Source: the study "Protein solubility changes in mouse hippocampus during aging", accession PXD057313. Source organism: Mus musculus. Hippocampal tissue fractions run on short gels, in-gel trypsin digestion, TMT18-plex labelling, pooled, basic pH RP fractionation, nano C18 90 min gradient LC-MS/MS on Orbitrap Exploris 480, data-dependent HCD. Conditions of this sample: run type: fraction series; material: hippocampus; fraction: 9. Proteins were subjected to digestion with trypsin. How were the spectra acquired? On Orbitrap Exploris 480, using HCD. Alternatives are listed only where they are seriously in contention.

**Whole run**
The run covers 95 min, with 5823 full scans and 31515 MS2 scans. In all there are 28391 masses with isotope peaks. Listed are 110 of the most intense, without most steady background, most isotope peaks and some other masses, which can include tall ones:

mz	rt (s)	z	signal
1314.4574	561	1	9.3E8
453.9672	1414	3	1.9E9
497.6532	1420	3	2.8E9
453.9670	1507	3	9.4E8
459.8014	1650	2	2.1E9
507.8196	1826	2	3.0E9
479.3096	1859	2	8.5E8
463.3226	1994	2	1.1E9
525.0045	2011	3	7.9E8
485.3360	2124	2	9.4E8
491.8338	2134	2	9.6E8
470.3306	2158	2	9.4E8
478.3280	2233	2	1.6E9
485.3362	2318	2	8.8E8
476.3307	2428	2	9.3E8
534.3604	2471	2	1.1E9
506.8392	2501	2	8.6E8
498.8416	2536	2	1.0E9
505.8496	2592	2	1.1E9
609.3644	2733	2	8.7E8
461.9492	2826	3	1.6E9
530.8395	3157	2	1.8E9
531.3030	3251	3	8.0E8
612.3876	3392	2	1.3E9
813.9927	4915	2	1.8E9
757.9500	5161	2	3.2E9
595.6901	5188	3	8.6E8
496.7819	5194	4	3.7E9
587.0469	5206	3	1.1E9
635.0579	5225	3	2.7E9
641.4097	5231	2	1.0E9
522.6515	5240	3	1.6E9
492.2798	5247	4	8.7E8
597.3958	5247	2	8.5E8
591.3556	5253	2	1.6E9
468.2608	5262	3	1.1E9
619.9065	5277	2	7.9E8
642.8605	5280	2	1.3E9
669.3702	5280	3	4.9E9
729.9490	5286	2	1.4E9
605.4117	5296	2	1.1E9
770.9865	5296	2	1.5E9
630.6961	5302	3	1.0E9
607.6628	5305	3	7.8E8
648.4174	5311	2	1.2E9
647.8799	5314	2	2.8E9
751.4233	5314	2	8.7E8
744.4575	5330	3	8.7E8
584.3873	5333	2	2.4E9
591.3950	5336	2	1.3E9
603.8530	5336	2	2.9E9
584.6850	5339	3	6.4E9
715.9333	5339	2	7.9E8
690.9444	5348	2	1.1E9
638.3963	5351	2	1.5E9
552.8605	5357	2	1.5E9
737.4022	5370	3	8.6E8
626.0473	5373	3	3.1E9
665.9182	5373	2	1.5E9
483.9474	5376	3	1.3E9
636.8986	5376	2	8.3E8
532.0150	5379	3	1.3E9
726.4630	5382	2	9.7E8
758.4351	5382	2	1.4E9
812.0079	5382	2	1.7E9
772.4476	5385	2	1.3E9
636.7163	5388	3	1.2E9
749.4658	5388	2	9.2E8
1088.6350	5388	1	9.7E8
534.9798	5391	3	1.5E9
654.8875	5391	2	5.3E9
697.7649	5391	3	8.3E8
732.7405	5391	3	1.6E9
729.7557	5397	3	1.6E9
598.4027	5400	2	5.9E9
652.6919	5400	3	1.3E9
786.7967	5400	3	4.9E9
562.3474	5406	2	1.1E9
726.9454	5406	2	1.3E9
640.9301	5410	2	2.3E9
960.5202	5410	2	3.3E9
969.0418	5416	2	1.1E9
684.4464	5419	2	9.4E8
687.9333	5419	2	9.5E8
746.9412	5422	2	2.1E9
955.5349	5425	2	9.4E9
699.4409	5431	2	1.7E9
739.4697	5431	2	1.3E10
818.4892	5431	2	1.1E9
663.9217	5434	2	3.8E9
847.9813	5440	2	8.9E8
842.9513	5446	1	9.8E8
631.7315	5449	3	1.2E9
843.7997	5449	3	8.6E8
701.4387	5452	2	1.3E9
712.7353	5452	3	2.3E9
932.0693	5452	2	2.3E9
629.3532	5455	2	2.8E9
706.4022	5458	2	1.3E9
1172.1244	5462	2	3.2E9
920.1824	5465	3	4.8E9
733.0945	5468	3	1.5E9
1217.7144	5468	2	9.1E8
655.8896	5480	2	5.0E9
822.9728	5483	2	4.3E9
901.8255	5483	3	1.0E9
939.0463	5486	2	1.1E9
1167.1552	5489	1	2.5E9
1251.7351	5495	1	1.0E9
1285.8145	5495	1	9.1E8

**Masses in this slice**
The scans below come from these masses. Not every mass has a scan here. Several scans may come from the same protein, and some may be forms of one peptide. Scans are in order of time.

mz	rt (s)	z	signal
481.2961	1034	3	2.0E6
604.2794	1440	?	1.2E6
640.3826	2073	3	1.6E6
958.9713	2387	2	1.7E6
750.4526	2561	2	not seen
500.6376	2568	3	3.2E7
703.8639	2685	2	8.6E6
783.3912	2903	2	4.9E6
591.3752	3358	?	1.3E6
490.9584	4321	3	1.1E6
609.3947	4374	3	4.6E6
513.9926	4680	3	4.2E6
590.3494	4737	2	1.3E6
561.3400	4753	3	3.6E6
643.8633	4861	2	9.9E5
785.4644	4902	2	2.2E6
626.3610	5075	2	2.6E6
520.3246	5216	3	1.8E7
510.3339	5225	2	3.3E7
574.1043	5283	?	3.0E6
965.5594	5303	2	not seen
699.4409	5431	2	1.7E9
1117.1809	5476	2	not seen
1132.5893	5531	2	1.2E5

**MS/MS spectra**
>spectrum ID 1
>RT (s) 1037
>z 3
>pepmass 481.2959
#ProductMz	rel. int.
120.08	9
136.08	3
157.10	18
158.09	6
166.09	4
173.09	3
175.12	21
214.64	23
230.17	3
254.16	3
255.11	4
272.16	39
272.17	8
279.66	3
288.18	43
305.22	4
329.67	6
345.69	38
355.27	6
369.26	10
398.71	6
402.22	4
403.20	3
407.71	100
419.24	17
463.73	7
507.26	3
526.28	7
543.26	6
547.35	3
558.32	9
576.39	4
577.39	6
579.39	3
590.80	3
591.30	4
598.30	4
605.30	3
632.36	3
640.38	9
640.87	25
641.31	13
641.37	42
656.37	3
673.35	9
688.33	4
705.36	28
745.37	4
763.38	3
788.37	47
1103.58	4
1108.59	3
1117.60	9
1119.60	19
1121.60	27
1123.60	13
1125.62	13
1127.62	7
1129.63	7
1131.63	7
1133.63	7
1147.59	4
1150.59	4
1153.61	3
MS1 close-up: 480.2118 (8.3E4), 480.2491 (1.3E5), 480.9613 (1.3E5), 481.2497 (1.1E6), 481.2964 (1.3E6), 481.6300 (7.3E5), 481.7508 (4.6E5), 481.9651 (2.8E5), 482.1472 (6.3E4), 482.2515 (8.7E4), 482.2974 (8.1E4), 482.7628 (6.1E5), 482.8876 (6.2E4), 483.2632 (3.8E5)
Ion assignments: 158.09 (y1-NH3), 175.12 (y1), 305.22 (intact tag), 369.26 (b1++), 507.26 (y5), 547.35 (b5++), 688.33 (y7-NH3), 705.36 (y7)
Interpretation: (tmtpro)-K(tmtpro)PTASSSR
Match confidence: 90%

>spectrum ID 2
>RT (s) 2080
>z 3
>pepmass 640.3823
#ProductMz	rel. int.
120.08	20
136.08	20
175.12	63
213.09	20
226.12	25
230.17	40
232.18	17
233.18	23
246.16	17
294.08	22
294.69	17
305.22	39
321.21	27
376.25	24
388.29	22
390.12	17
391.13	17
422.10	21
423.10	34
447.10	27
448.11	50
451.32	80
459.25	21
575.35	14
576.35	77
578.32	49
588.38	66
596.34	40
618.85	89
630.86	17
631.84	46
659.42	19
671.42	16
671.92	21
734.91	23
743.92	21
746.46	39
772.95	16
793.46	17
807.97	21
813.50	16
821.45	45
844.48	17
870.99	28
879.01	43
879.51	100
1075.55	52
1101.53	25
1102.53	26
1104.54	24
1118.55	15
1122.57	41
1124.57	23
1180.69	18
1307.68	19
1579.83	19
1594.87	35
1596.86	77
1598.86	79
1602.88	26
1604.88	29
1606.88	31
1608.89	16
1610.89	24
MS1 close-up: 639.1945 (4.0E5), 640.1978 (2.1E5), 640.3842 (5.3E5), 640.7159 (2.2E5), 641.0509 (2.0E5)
Ion assignments: 136.08 (immonium Y), 294.69 (y2++), 305.22 (intact tag), 376.25 (b1), 451.32 (y1), 578.32 (b3), 588.38 (y2), 630.86 (b6++), 659.42 (y3), 671.42 (y6++), 671.92 (y6++ isotope), 734.91 (b8++), 746.46 (y4)
Interpretation: (tmtpro)-ASDYK(tmtpro)SAHK(tmtpro)
Match confidence: 99%

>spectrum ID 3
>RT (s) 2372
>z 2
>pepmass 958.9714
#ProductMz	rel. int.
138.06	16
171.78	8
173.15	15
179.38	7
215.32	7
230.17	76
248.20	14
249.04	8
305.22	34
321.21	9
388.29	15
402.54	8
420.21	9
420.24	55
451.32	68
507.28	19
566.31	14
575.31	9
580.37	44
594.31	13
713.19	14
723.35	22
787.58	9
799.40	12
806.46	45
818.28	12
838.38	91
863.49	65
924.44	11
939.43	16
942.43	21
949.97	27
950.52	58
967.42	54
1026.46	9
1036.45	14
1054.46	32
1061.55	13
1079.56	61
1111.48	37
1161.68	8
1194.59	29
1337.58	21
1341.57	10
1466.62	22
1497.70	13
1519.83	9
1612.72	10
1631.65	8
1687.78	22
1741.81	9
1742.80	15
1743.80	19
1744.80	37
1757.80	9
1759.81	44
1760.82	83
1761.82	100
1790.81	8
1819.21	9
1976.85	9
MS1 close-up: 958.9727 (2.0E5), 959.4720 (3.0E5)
Ion assignments: 305.22 (intact tag), 420.24 (b1), 451.32 (y1), 507.28 (b2), 566.31 (a3), 580.37 (y2), 594.31 (b3), 723.35 (b4), 806.46 (y4), 838.38 (b5), 863.49 (y5), 939.43 (a6), 949.97 (prec-H2O++), 950.52 (y6), 967.42 (b6), 1026.46 (a7), 1036.45 (b7-H2O), 1054.46 (b7), 1061.55 (y7-H2O), 1079.56 (y7), 1111.48 (b8), 1194.59 (y8), 1337.58 (b10), 1466.62 (b11), 1497.70 (y11)
Interpretation: (tmtpro)-DSSEDESGPEEK(tmtpro)
Match confidence: 99%

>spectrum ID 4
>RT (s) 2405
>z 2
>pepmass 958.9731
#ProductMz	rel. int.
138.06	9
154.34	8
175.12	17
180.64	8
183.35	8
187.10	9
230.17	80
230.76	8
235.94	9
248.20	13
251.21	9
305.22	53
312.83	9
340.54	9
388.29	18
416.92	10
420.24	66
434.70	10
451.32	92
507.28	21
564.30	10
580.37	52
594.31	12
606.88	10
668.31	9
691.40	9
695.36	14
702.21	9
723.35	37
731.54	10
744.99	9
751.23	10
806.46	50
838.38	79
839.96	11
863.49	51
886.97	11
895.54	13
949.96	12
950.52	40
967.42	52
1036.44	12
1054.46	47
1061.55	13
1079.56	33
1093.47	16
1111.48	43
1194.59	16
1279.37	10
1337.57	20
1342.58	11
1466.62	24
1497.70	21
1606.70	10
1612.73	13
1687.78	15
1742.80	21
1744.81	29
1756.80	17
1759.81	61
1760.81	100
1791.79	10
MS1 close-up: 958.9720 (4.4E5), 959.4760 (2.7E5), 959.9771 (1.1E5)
The same precursor as scan 3. Recurring here: that scan's y1, y2, y4, y5, y6, y7, y8 and y11.
Ion assignments: 305.22 (intact tag), 420.24 (b1), 451.32 (y1), 507.28 (b2), 580.37 (y2), 594.31 (b3), 691.40 (y3-H2O), 695.36 (a4), 723.35 (b4), 806.46 (y4), 838.38 (b5), 863.49 (y5), 949.96 (prec-H2O++), 950.52 (y6), 967.42 (b6), 1036.44 (b7-H2O), 1054.46 (b7), 1061.55 (y7-H2O), 1079.56 (y7), 1093.47 (b8-H2O), 1111.48 (b8), 1194.59 (y8), 1337.57 (b10), 1466.62 (b11), 1497.70 (y11)
Interpretation: (tmtpro)-DSSEDESGPEEK(tmtpro)
Match confidence: 99%

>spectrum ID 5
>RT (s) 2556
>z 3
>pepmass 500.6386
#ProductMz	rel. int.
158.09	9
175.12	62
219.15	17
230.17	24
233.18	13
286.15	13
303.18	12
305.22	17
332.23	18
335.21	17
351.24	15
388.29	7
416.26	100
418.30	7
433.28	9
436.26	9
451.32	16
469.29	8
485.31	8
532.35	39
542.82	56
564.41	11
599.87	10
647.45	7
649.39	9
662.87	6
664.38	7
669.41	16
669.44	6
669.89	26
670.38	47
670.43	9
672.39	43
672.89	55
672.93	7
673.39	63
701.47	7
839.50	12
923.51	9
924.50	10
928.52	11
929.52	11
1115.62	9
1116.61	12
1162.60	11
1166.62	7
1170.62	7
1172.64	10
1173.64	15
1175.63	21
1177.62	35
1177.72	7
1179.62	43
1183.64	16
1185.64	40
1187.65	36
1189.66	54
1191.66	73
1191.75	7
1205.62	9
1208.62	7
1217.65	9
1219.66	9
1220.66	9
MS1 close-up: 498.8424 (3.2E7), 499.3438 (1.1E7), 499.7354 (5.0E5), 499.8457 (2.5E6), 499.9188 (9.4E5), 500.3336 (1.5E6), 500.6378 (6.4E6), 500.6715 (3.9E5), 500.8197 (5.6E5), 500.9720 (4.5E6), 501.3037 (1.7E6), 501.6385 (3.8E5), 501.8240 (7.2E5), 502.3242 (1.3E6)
Ion assignments: 158.09 (y1-NH3), 175.12 (y1), 286.15 (y2-NH3), 303.18 (y2), 305.22 (intact tag), 416.26 (y3), 436.26 (b1), 485.31 (b3++), 542.82 (b4++), 649.39 (internal K(tmtpro)TD)
Interpretation: (tmtpro)-MK(tmtpro)TDIQR
Match confidence: 95%

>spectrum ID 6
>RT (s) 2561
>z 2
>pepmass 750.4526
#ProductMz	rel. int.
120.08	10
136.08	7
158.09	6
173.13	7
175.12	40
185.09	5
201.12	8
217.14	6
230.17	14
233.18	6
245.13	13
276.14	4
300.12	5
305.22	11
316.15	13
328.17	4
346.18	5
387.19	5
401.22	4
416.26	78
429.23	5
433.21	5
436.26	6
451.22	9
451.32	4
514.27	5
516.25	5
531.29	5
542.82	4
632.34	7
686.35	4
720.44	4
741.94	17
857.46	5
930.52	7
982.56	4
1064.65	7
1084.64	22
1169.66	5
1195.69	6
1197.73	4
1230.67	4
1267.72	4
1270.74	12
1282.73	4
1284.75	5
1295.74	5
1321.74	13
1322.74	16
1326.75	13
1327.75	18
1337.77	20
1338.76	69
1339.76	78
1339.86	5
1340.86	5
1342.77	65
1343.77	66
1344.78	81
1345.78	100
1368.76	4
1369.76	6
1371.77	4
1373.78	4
The same neutral mass as scan 5, in a different charge state and at about the same time. The peaks in common include scan 5's b1, b4++, y1 and y3.
Ion assignments: 158.09 (y1-NH3), 175.12 (y1), 305.22 (intact tag), 416.26 (y3), 436.26 (b1), 514.27 (y4-NH3), 531.29 (y4), 542.82 (b4++), 632.34 (y5), 741.94 (prec-NH3++), 1064.65 (y6), 1084.64 (b4), 1197.73 (b5)
Interpretation: (tmtpro)-MK(tmtpro)TDIQR
Match confidence: 99%

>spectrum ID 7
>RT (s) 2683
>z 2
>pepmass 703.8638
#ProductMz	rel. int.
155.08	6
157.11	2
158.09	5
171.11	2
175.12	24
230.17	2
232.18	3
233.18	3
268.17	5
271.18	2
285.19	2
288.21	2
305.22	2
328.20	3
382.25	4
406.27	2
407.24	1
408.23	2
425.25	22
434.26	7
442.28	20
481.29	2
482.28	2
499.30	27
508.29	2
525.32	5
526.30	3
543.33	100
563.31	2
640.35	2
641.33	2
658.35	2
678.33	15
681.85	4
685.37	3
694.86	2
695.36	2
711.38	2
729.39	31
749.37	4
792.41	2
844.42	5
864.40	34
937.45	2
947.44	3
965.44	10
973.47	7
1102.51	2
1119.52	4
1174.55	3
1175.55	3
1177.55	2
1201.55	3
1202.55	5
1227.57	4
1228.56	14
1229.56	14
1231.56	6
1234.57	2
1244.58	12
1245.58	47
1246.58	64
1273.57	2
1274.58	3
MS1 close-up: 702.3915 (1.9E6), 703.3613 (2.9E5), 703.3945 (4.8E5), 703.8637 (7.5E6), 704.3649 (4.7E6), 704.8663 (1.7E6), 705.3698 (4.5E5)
Ion assignments: 155.08 (internal PG), 157.11 (y1-H2O), 158.09 (y1-NH3), 171.11 (internal GL), 175.12 (y1), 268.17 (internal PGL), 271.18 (y2-NH3), 288.21 (y2), 305.22 (intact tag), 328.20 (y3-NH3), 406.27 (a1), 425.25 (y4-NH3), 434.26 (b1), 442.28 (y4), 525.32 (y5-H2O), 526.30 (y5-NH3), 543.33 (y5), 563.31 (b2), 640.35 (y6-H2O), 641.33 (y6-NH3), 658.35 (y6), 678.33 (b3), 694.86 (prec-H2O++), 695.36 (prec-H2O++ isotope), 711.38 (y7-H2O), 729.39 (y7), 749.37 (b4), 844.42 (y8), 864.40 (b5), 937.45 (a6), 947.44 (b6-H2O), 965.44 (b6), 973.47 (y9), 1119.52 (b8)
Interpretation: (tmtpro)-EEDADTPGLR
Match confidence: 99%

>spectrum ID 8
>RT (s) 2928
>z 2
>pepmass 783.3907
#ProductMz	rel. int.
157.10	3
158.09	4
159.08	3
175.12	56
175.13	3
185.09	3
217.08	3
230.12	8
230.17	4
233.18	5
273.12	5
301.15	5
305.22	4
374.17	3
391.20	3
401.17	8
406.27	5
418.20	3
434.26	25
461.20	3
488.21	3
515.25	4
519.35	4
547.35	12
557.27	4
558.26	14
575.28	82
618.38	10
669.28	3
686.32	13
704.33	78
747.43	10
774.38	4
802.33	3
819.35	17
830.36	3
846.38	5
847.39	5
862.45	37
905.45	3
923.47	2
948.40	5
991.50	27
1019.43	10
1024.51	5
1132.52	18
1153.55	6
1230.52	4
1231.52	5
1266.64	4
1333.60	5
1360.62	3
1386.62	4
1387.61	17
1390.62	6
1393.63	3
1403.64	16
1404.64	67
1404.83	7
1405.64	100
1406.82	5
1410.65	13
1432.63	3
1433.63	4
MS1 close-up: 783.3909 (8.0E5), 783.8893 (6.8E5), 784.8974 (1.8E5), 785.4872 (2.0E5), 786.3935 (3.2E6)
Ion assignments: 157.10 (internal PS-CO), 158.09 (y1-NH3), 175.12 (y1), 185.09 (internal PS), 217.08 (internal TD), 273.12 (y2-NH3), 305.22 (intact tag), 374.17 (y3-NH3), 391.20 (y3), 401.17 (internal PSTD), 406.27 (a1), 434.26 (b1), 461.20 (y4-NH3), 519.35 (a2), 547.35 (b2), 557.27 (y5-H2O), 558.26 (y5-NH3), 575.28 (y5), 618.38 (b3), 686.32 (y6-H2O), 704.33 (y6), 747.43 (b4), 774.38 (prec-H2O++), 802.33 (y7-NH3), 819.35 (y7), 862.45 (b5), 948.40 (y8), 991.50 (b6), 1019.43 (y9), 1132.52 (y10)
Interpretation: (tmtpro)-ELAEDEPSTDR
Match confidence: 99%

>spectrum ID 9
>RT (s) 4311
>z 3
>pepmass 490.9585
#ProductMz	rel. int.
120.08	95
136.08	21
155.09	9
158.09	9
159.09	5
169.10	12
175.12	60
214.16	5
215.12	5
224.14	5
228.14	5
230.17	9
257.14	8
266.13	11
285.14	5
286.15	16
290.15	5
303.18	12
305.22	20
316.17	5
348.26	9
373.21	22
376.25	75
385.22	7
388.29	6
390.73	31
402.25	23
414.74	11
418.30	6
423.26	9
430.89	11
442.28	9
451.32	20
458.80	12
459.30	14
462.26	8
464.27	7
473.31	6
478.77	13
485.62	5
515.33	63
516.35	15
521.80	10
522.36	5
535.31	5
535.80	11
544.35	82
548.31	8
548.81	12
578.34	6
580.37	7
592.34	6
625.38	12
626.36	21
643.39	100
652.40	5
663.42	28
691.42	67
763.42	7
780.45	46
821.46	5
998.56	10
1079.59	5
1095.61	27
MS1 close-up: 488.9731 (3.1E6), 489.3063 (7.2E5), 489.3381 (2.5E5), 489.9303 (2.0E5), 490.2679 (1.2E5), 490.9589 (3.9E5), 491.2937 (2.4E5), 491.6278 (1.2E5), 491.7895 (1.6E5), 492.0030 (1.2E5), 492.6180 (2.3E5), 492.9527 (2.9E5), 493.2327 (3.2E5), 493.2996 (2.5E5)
Ion assignments: 120.08 (immonium F), 158.09 (y1-NH3), 169.10 (internal PA), 175.12 (y1), 228.14 (internal VQ), 257.14 (internal FH-CO), 266.13 (internal HQ), 285.14 (internal FH), 286.15 (y2-NH3), 303.18 (y2), 305.22 (intact tag), 316.17 (internal PAF), 348.26 (a1), 376.25 (b1), 385.22 (y3-NH3), 390.73 (y6++), 402.25 (y3), 414.74 (b5++), 464.27 (y7++), 473.31 (b2), 478.77 (b6++), 515.33 (y4), 516.35 (a3), 535.31 (b7++), 544.35 (b3), 548.31 (y9++), 626.36 (y5-NH3), 643.39 (y5), 663.42 (a4), 691.42 (b4), 763.42 (y6-NH3), 780.45 (y6), 998.56 (y8), 1095.61 (y9)
Interpretation: (tmtpro)-APAFHQLVQR
Match confidence: 99%

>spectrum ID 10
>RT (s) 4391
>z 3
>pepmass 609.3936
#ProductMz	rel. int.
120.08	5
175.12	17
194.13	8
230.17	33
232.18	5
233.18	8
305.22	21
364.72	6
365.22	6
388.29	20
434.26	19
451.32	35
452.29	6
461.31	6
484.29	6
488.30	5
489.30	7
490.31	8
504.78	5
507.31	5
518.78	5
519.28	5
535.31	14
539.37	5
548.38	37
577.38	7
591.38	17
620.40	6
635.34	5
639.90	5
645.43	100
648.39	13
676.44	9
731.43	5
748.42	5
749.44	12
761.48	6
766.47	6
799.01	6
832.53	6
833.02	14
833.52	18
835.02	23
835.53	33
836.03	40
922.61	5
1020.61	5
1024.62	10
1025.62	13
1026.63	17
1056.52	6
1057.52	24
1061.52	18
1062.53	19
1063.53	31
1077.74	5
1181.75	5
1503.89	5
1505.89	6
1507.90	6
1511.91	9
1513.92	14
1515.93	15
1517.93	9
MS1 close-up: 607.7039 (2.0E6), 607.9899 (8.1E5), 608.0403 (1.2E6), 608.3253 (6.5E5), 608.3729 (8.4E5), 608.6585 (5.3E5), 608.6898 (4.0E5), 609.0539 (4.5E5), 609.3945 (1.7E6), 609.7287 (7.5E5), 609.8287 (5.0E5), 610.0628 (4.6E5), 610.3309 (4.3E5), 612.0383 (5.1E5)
Ion assignments: 305.22 (intact tag), 434.26 (b1), 451.32 (y1), 507.31 (a2), 535.31 (b2), 539.37 (y4++), 548.38 (y2), 591.38 (b5++), 620.40 (a3), 639.90 (b6++), 645.43 (y3), 648.39 (b3), 731.43 (b4-H2O), 749.44 (b4), 1077.74 (y4), 1181.75 (b5)
Interpretation: (tmtpro)-ETITK(tmtpro)PPK(tmtpro)
Match confidence: 99%

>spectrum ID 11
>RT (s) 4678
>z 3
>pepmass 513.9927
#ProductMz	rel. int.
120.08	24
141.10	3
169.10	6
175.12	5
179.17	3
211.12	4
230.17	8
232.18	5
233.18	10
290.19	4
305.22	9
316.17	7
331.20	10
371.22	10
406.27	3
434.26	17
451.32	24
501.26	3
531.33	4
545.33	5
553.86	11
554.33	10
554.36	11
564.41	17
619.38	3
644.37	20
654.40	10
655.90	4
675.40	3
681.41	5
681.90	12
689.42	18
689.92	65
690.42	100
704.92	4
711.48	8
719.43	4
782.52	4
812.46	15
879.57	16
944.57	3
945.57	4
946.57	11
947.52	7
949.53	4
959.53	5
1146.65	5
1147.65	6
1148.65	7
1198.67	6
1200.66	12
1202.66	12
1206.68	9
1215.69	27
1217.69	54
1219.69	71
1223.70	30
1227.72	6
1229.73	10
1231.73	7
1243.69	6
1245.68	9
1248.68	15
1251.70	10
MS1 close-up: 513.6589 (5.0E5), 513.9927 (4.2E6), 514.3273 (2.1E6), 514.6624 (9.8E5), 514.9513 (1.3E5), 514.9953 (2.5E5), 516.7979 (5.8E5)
Ion assignments: 120.08 (immonium F), 305.22 (intact tag), 316.17 (internal PAF), 331.20 (b3++), 371.22 (b4-NH3++), 406.27 (a1), 434.26 (b1), 451.32 (y1), 545.33 (b7++), 553.86 (y7++), 554.36 (y7++ isotope), 564.41 (y2), 644.37 (b3-NH3), 711.48 (y3), 782.52 (y4), 812.46 (b5-NH3), 879.57 (y5), 959.53 (b6-NH3)
Interpretation: (tmtpro)-EARPAFLK(tmtpro)
Match confidence: 99%

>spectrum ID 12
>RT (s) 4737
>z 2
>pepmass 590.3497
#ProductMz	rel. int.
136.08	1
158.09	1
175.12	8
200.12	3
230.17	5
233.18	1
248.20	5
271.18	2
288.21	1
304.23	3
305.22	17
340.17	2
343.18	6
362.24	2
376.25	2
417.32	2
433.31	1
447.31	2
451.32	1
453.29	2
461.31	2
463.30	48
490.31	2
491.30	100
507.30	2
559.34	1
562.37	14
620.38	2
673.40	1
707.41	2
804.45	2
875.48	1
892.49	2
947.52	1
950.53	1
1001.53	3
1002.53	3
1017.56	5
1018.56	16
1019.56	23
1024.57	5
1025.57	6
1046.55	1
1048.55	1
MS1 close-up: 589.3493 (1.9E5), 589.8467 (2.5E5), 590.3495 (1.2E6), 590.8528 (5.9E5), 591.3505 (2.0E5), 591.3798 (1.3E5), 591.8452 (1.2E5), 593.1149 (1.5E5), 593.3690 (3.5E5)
Ion assignments: 158.09 (y1-NH3), 175.12 (y1), 271.18 (y2-NH3), 288.21 (y2), 305.22 (intact tag), 376.25 (b1), 507.30 (b2), 620.38 (b3), 673.40 (y6), 707.41 (b4), 804.45 (y7), 892.49 (b6)
Interpretation: (tmtpro)-AMLSANIR
Match confidence: 45%
Could also be: (tmtpro)-AMLSGQLR, probability 40%

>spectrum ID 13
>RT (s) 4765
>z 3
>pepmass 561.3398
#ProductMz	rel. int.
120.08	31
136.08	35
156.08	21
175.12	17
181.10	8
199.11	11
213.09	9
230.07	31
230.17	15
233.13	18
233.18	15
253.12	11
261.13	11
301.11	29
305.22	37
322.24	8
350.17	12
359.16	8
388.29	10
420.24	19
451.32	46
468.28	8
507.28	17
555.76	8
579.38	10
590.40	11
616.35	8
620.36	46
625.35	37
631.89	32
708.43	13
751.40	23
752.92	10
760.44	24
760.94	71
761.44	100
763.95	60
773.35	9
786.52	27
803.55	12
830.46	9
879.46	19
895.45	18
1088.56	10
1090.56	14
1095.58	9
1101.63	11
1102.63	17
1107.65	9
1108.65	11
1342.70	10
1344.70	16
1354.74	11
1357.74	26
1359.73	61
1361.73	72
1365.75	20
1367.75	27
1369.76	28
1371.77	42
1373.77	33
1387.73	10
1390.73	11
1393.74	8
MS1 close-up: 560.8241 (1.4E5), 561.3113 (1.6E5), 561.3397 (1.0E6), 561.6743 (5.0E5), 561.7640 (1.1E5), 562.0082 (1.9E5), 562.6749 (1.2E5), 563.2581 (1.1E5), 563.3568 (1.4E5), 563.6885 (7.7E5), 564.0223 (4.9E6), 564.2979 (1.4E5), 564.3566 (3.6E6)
Ion assignments: 305.22 (intact tag), 420.24 (b1), 451.32 (y1), 507.28 (b2), 590.40 (y2-NH3), 616.35 (b8++), 620.36 (b3), 631.89 (y8++), 751.40 (b4), 786.52 (y4-NH3), 803.55 (y4), 879.46 (b5)
Interpretation: (tmtpro)-DSLMQPVRK(tmtpro)
Match confidence: 98%

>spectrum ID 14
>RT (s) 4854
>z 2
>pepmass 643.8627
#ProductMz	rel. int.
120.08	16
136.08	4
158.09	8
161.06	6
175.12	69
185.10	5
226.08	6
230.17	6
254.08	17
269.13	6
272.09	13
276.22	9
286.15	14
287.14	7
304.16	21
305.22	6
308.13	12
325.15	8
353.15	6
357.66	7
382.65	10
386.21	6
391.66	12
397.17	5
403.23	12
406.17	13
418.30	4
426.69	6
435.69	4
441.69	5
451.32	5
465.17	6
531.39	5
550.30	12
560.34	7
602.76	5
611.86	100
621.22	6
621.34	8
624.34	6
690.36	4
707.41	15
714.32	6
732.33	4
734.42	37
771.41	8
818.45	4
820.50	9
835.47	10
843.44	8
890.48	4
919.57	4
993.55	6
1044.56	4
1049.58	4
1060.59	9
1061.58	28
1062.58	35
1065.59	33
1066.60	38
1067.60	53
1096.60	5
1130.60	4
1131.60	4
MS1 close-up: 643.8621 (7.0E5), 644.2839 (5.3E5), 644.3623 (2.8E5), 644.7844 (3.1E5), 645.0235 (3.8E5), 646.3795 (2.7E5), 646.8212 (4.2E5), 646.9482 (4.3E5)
Ion assignments: 120.08 (immonium F), 158.09 (y1-NH3), 175.12 (y1), 286.15 (y2-H2O), 287.14 (y2-NH3), 304.16 (y2), 305.22 (intact tag), 386.21 (y3-NH3), 403.23 (y3), 560.34 (b3-CH4SO), 611.86 (prec-CH4SO++), 624.34 (b3), 707.41 (b4-CH4SO), 734.42 (y6), 771.41 (b4), 818.45 (y7-NH3), 820.50 (b5-CH4SO), 835.47 (y7), 919.57 (b6-CH4SO)
Interpretation: (tmtpro)-M(ox)TAFIVER
Match confidence: 99%

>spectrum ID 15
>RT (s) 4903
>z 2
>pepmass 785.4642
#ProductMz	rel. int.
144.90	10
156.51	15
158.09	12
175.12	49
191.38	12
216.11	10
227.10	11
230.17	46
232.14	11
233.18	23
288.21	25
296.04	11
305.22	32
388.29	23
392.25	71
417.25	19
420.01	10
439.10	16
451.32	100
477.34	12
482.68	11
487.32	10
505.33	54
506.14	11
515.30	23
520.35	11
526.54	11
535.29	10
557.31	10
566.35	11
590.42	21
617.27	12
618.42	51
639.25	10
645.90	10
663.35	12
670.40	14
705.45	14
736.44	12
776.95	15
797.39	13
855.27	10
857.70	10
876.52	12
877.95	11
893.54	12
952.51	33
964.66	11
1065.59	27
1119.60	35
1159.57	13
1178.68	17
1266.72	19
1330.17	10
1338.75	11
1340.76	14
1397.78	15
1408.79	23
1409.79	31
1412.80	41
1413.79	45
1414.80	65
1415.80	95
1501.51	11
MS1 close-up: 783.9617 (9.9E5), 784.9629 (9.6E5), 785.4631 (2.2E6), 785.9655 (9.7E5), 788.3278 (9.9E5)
Ion assignments: 305.22 (intact tag), 392.25 (b1), 451.32 (y1), 477.34 (a2), 487.32 (b2-H2O), 505.33 (b2), 566.35 (y2), 590.42 (a3), 618.42 (b3), 705.45 (b4), 776.95 (prec-NH3++), 876.52 (b6), 952.51 (y6), 1065.59 (y7), 1119.60 (b8), 1178.68 (y8)
Interpretation: (tmtpro)-SLLSGNQDK(tmtpro)
Match confidence: 99%

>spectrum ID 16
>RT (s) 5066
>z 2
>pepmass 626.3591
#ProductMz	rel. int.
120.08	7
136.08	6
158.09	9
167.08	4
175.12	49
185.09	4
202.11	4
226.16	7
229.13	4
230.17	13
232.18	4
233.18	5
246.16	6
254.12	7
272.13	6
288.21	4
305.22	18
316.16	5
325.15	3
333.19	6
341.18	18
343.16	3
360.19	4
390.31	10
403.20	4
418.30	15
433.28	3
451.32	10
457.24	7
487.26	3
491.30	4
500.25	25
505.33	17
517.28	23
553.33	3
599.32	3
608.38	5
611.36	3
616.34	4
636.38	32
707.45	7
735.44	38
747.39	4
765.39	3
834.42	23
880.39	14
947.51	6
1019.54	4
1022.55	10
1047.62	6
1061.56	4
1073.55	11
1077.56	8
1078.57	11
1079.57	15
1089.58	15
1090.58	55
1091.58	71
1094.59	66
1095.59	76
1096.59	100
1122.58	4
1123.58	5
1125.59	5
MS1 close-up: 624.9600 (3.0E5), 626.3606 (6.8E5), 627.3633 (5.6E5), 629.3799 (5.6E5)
Ion assignments: 158.09 (y1-NH3), 175.12 (y1), 229.13 (y2-NH3), 246.16 (y2), 254.12 (internal PSS-H2O), 272.13 (internal PSS), 305.22 (intact tag), 316.16 (y3-NH3), 333.19 (y3), 343.16 (internal PSSA), 390.31 (a1), 403.20 (y4-NH3), 418.30 (b1), 500.25 (y5-NH3), 505.33 (b2), 517.28 (y5), 599.32 (y6-NH3), 608.38 (a3), 616.34 (y6), 636.38 (b3), 707.45 (a4), 735.44 (b4), 747.39 (y7), 834.42 (y8)
Interpretation: (tmtpro)-LSMVPSSAR
Match confidence: 99%

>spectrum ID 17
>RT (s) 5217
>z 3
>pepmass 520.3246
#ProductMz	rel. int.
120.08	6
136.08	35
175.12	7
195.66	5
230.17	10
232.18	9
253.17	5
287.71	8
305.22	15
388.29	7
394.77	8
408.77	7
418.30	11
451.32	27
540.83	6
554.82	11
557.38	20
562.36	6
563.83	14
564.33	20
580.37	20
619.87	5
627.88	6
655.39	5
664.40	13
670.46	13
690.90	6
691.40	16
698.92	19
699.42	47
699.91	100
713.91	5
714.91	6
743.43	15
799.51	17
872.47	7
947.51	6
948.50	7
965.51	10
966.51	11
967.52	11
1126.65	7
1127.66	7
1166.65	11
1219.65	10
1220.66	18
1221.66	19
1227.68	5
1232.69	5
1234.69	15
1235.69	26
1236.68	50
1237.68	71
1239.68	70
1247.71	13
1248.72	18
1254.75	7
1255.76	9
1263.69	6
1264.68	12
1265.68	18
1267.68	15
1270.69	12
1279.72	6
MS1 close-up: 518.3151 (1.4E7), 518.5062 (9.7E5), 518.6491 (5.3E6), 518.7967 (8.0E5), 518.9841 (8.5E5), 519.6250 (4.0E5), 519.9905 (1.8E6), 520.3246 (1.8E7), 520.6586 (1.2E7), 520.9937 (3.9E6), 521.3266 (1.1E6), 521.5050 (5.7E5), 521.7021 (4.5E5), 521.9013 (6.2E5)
Ion assignments: 136.08 (immonium Y), 287.71 (b2++), 305.22 (intact tag), 408.77 (b4++), 418.30 (b1), 451.32 (y1), 554.82 (b6++), 557.38 (b2-NH3), 562.36 (y2-H2O), 580.37 (y2), 670.46 (b3-NH3), 743.43 (y3), 799.51 (b4-NH3), 872.47 (y4)
Interpretation: (tmtpro)-IRLEYEK(tmtpro)
Match confidence: 99%

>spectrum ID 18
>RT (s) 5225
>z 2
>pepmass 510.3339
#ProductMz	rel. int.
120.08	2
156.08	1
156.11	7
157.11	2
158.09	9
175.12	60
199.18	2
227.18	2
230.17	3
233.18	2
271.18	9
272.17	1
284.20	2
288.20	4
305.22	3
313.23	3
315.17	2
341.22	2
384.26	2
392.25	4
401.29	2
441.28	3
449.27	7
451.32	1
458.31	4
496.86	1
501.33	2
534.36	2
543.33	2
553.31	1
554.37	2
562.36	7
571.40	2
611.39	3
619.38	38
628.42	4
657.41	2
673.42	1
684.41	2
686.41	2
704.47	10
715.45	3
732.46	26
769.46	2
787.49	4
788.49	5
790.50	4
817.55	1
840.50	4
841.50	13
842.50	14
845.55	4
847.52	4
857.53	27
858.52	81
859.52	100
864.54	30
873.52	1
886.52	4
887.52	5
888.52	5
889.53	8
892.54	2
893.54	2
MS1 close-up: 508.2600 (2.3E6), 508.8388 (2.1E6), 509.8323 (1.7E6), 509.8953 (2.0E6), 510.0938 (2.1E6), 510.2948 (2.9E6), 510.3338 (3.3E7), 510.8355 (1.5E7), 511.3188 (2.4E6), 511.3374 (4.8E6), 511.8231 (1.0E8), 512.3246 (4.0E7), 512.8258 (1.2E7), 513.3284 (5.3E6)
Ion assignments: 157.11 (y1-H2O), 158.09 (y1-NH3), 175.12 (y1), 271.18 (y2-NH3), 284.20 (internal LGL), 288.20 (y2), 305.22 (intact tag), 341.22 (internal GLGL), 384.26 (y3-NH3), 392.25 (b1), 401.29 (y3), 441.28 (y4-NH3), 449.27 (b2), 458.31 (y4), 501.33 (prec-H2O++), 534.36 (a3), 554.37 (y5-NH3), 562.36 (b3), 571.40 (y5), 611.39 (y6-NH3), 619.38 (b4), 628.42 (y6), 704.47 (a5), 732.46 (b5), 817.55 (a6), 845.55 (b6)
Interpretation: (tmtpro)-SGLGLLR
Match confidence: 99%

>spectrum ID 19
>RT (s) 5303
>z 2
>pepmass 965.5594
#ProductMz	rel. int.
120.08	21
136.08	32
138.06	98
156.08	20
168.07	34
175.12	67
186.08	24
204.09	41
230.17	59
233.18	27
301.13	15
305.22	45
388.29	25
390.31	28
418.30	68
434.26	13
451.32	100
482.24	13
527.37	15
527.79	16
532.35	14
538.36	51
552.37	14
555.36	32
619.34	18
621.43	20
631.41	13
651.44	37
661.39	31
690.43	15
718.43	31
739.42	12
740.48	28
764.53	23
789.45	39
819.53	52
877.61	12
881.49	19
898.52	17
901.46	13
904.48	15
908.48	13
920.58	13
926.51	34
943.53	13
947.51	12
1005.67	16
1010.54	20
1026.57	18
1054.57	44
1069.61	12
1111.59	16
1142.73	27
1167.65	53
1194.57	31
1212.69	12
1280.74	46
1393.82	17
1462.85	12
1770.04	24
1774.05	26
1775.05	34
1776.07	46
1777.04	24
Ion assignments: 136.08 (immonium Y), 305.22 (intact tag), 390.31 (a1), 418.30 (b1), 451.32 (y1), 527.37 (a2), 555.36 (b2), 621.43 (y3), 690.43 (a3), 718.43 (b3), 819.53 (y5), 881.49 (b4), 920.58 (y6), 1010.54 (b5), 1111.59 (b6), 1212.69 (y8)
Interpretation: (tmtpro)-LHYYETPTGIK(tmtpro)
Match confidence: 99%

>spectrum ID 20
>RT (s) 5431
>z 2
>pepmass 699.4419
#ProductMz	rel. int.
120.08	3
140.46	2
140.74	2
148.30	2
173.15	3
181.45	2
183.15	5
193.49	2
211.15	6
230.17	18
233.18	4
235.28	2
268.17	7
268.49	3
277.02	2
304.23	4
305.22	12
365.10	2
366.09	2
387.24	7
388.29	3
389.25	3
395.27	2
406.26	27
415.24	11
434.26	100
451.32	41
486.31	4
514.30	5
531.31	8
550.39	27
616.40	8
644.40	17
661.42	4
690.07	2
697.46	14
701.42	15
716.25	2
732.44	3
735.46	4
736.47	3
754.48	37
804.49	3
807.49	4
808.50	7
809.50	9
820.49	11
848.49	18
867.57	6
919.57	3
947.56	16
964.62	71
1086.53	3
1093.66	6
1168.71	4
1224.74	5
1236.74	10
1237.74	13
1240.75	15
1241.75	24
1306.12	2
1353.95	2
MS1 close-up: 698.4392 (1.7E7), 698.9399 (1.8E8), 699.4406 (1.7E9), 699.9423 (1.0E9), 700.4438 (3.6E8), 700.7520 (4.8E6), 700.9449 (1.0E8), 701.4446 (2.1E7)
Ion assignments: 120.08 (immonium F), 183.15 (internal PL-CO), 211.15 (internal PL), 268.17 (internal PLG), 305.22 (intact tag), 406.26 (a1), 415.24 (internal PLGF), 434.26 (b1), 451.32 (y1), 514.30 (internal PLGFV), 531.31 (b2), 550.39 (y2), 616.40 (a3), 644.40 (b3), 697.46 (y3), 701.42 (b4), 736.47 (y4-H2O), 754.48 (y4), 820.49 (a5), 848.49 (b5), 867.57 (y5), 919.57 (a6), 947.56 (b6), 964.62 (y6)
Interpretation: (tmtpro)-EPLGFVK(tmtpro)
Match confidence: 99%

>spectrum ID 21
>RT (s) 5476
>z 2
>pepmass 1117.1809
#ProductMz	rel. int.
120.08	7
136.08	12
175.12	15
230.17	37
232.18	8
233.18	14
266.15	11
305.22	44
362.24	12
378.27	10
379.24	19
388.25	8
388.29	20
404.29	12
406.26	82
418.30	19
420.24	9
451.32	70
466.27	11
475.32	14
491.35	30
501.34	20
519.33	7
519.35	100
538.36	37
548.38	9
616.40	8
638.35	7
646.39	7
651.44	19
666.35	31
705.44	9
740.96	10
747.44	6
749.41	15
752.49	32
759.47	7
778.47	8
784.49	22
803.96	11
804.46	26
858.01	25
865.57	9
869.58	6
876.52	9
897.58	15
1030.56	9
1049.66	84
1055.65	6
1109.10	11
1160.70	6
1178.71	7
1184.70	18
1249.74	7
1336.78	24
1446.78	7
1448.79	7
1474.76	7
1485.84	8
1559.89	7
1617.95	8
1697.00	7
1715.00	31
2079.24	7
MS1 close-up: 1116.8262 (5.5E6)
Ion assignments: 266.15 (internal PPA), 305.22 (intact tag), 378.27 (a1), 379.24 (internal LPPA), 406.26 (b1), 451.32 (y1), 466.27 (internal PPAIS), 491.35 (a2), 501.34 (b2-H2O), 519.35 (b2), 538.36 (y2), 616.40 (b3), 651.44 (y3), 752.49 (y4), 784.49 (b5), 858.01 (y14++), 865.57 (y5), 869.58 (a6), 897.58 (b6), 1049.66 (y7), 1055.65 (b8), 1160.70 (y8-H2O), 1178.71 (y8), 1184.70 (b9), 1249.74 (y9), 1336.78 (y10), 1617.95 (y13), 1697.00 (y14-H2O), 1715.00 (y14)
Interpretation: (tmtpro)-TLPPAISAEPSITLSK(tmtpro)
Match confidence: 99%

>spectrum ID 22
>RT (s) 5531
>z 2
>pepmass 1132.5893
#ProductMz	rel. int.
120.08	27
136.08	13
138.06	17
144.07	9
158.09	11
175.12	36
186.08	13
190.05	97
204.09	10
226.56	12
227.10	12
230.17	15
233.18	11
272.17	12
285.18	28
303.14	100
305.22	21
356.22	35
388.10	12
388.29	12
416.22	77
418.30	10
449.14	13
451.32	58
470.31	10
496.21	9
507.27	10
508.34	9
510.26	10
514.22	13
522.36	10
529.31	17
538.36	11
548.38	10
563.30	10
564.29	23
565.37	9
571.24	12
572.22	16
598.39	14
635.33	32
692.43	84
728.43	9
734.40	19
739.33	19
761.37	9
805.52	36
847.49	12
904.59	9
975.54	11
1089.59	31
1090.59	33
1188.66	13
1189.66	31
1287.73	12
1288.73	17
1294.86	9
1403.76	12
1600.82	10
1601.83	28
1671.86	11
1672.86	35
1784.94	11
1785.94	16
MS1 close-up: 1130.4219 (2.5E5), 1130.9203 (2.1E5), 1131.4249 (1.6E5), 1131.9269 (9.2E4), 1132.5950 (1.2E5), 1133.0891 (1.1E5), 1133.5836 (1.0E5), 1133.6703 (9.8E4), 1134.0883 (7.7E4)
Ion assignments: 120.08 (immonium F), 158.09 (y1-NH3), 175.12 (y1), 190.05 (b1), 303.14 (b2), 416.22 (b3), 449.14 (internal ADM(ox)D), 507.27 (y4), 529.31 (b4), 564.29 (y5), 635.33 (y6), 734.40 (y7), 847.49 (y8), 975.54 (y9), 1089.59 (y10), 1090.59 (y10 isotope), 1188.66 (y11), 1287.73 (y12), 1288.73 (y12 isotope), 1600.82 (y15-CH4SO), 1671.86 (y16-CH4SO), 1784.94 (y17-CH4SO), 1785.94 (y17-CH4SO isotope)
Interpretation: (ac)-M(ox)LLLADM(ox)DVVNQLVAGGQFR
Match confidence: 90%

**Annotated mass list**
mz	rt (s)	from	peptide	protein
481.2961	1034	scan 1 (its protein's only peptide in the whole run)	(tmtpro)-K(tmtpro)PTASSSR	Acap3 (rests on one peptide)
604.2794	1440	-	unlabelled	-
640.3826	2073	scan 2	(tmtpro)-ASDYK(tmtpro)SAHK(tmtpro)	Mbp (or a close relative)
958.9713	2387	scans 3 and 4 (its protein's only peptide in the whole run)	(tmtpro)-DSSEDESGPEEK(tmtpro)	Macrod2 (rests on one peptide)
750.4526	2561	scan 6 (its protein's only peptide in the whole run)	(tmtpro)-MK(tmtpro)TDIQR	Pfkl (rests on one peptide)
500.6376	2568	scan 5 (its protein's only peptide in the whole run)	(tmtpro)-MK(tmtpro)TDIQR	Pfkl (rests on one peptide)
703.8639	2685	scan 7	(tmtpro)-EEDADTPGLR	Arhgef17
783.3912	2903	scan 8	(tmtpro)-ELAEDEPSTDR	Hdgfl2
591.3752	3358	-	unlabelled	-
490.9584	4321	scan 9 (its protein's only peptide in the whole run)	(tmtpro)-APAFHQLVQR	Zswim8 (rests on one peptide)
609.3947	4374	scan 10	(tmtpro)-ETITK(tmtpro)PPK(tmtpro)	Efl1
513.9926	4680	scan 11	(tmtpro)-EARPAFLK(tmtpro)	Arhgef17
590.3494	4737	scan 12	(tmtpro)-AMLSANIR (only a guess)	Cltc, if the peptide is right
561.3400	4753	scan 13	(tmtpro)-DSLMQPVRK(tmtpro)	Vps4a
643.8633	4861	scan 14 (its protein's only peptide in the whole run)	(tmtpro)-M(ox)TAFIVER	Acad9 (rests on one peptide)
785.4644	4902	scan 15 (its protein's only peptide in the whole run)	(tmtpro)-SLLSGNQDK(tmtpro)	Map4 (rests on one peptide)
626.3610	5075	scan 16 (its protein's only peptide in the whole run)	(tmtpro)-LSMVPSSAR	Flad1 (rests on one peptide)
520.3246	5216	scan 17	(tmtpro)-IRLEYEK(tmtpro)	Mprip
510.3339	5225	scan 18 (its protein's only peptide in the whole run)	(tmtpro)-SGLGLLR	Pnma8b (rests on one peptide)
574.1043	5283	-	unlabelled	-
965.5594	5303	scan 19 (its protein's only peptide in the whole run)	(tmtpro)-LHYYETPTGIK(tmtpro)	Trappc1 (rests on one peptide)
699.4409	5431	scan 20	(tmtpro)-EPLGFVK(tmtpro)	Syp
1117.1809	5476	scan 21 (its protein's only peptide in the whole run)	(tmtpro)-TLPPAISAEPSITLSK(tmtpro)	Mtdh (rests on one peptide)
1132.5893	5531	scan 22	(ac)-M(ox)LLLADM(ox)DVVNQLVAGGQFR	Syp

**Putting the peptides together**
- Scans 7 and 11: 2 peptides of Rho guanine nucleotide exchange factor 17 (Arhgef17, Q80U35). These scans cover residues 30-39 and 1173-1180 of its 2057 residues.
- Scans 20 and 22: 2 peptides of Synaptophysin (Syp, Q62277). These scans cover residues 1-20 and 24-30 of its 314 residues.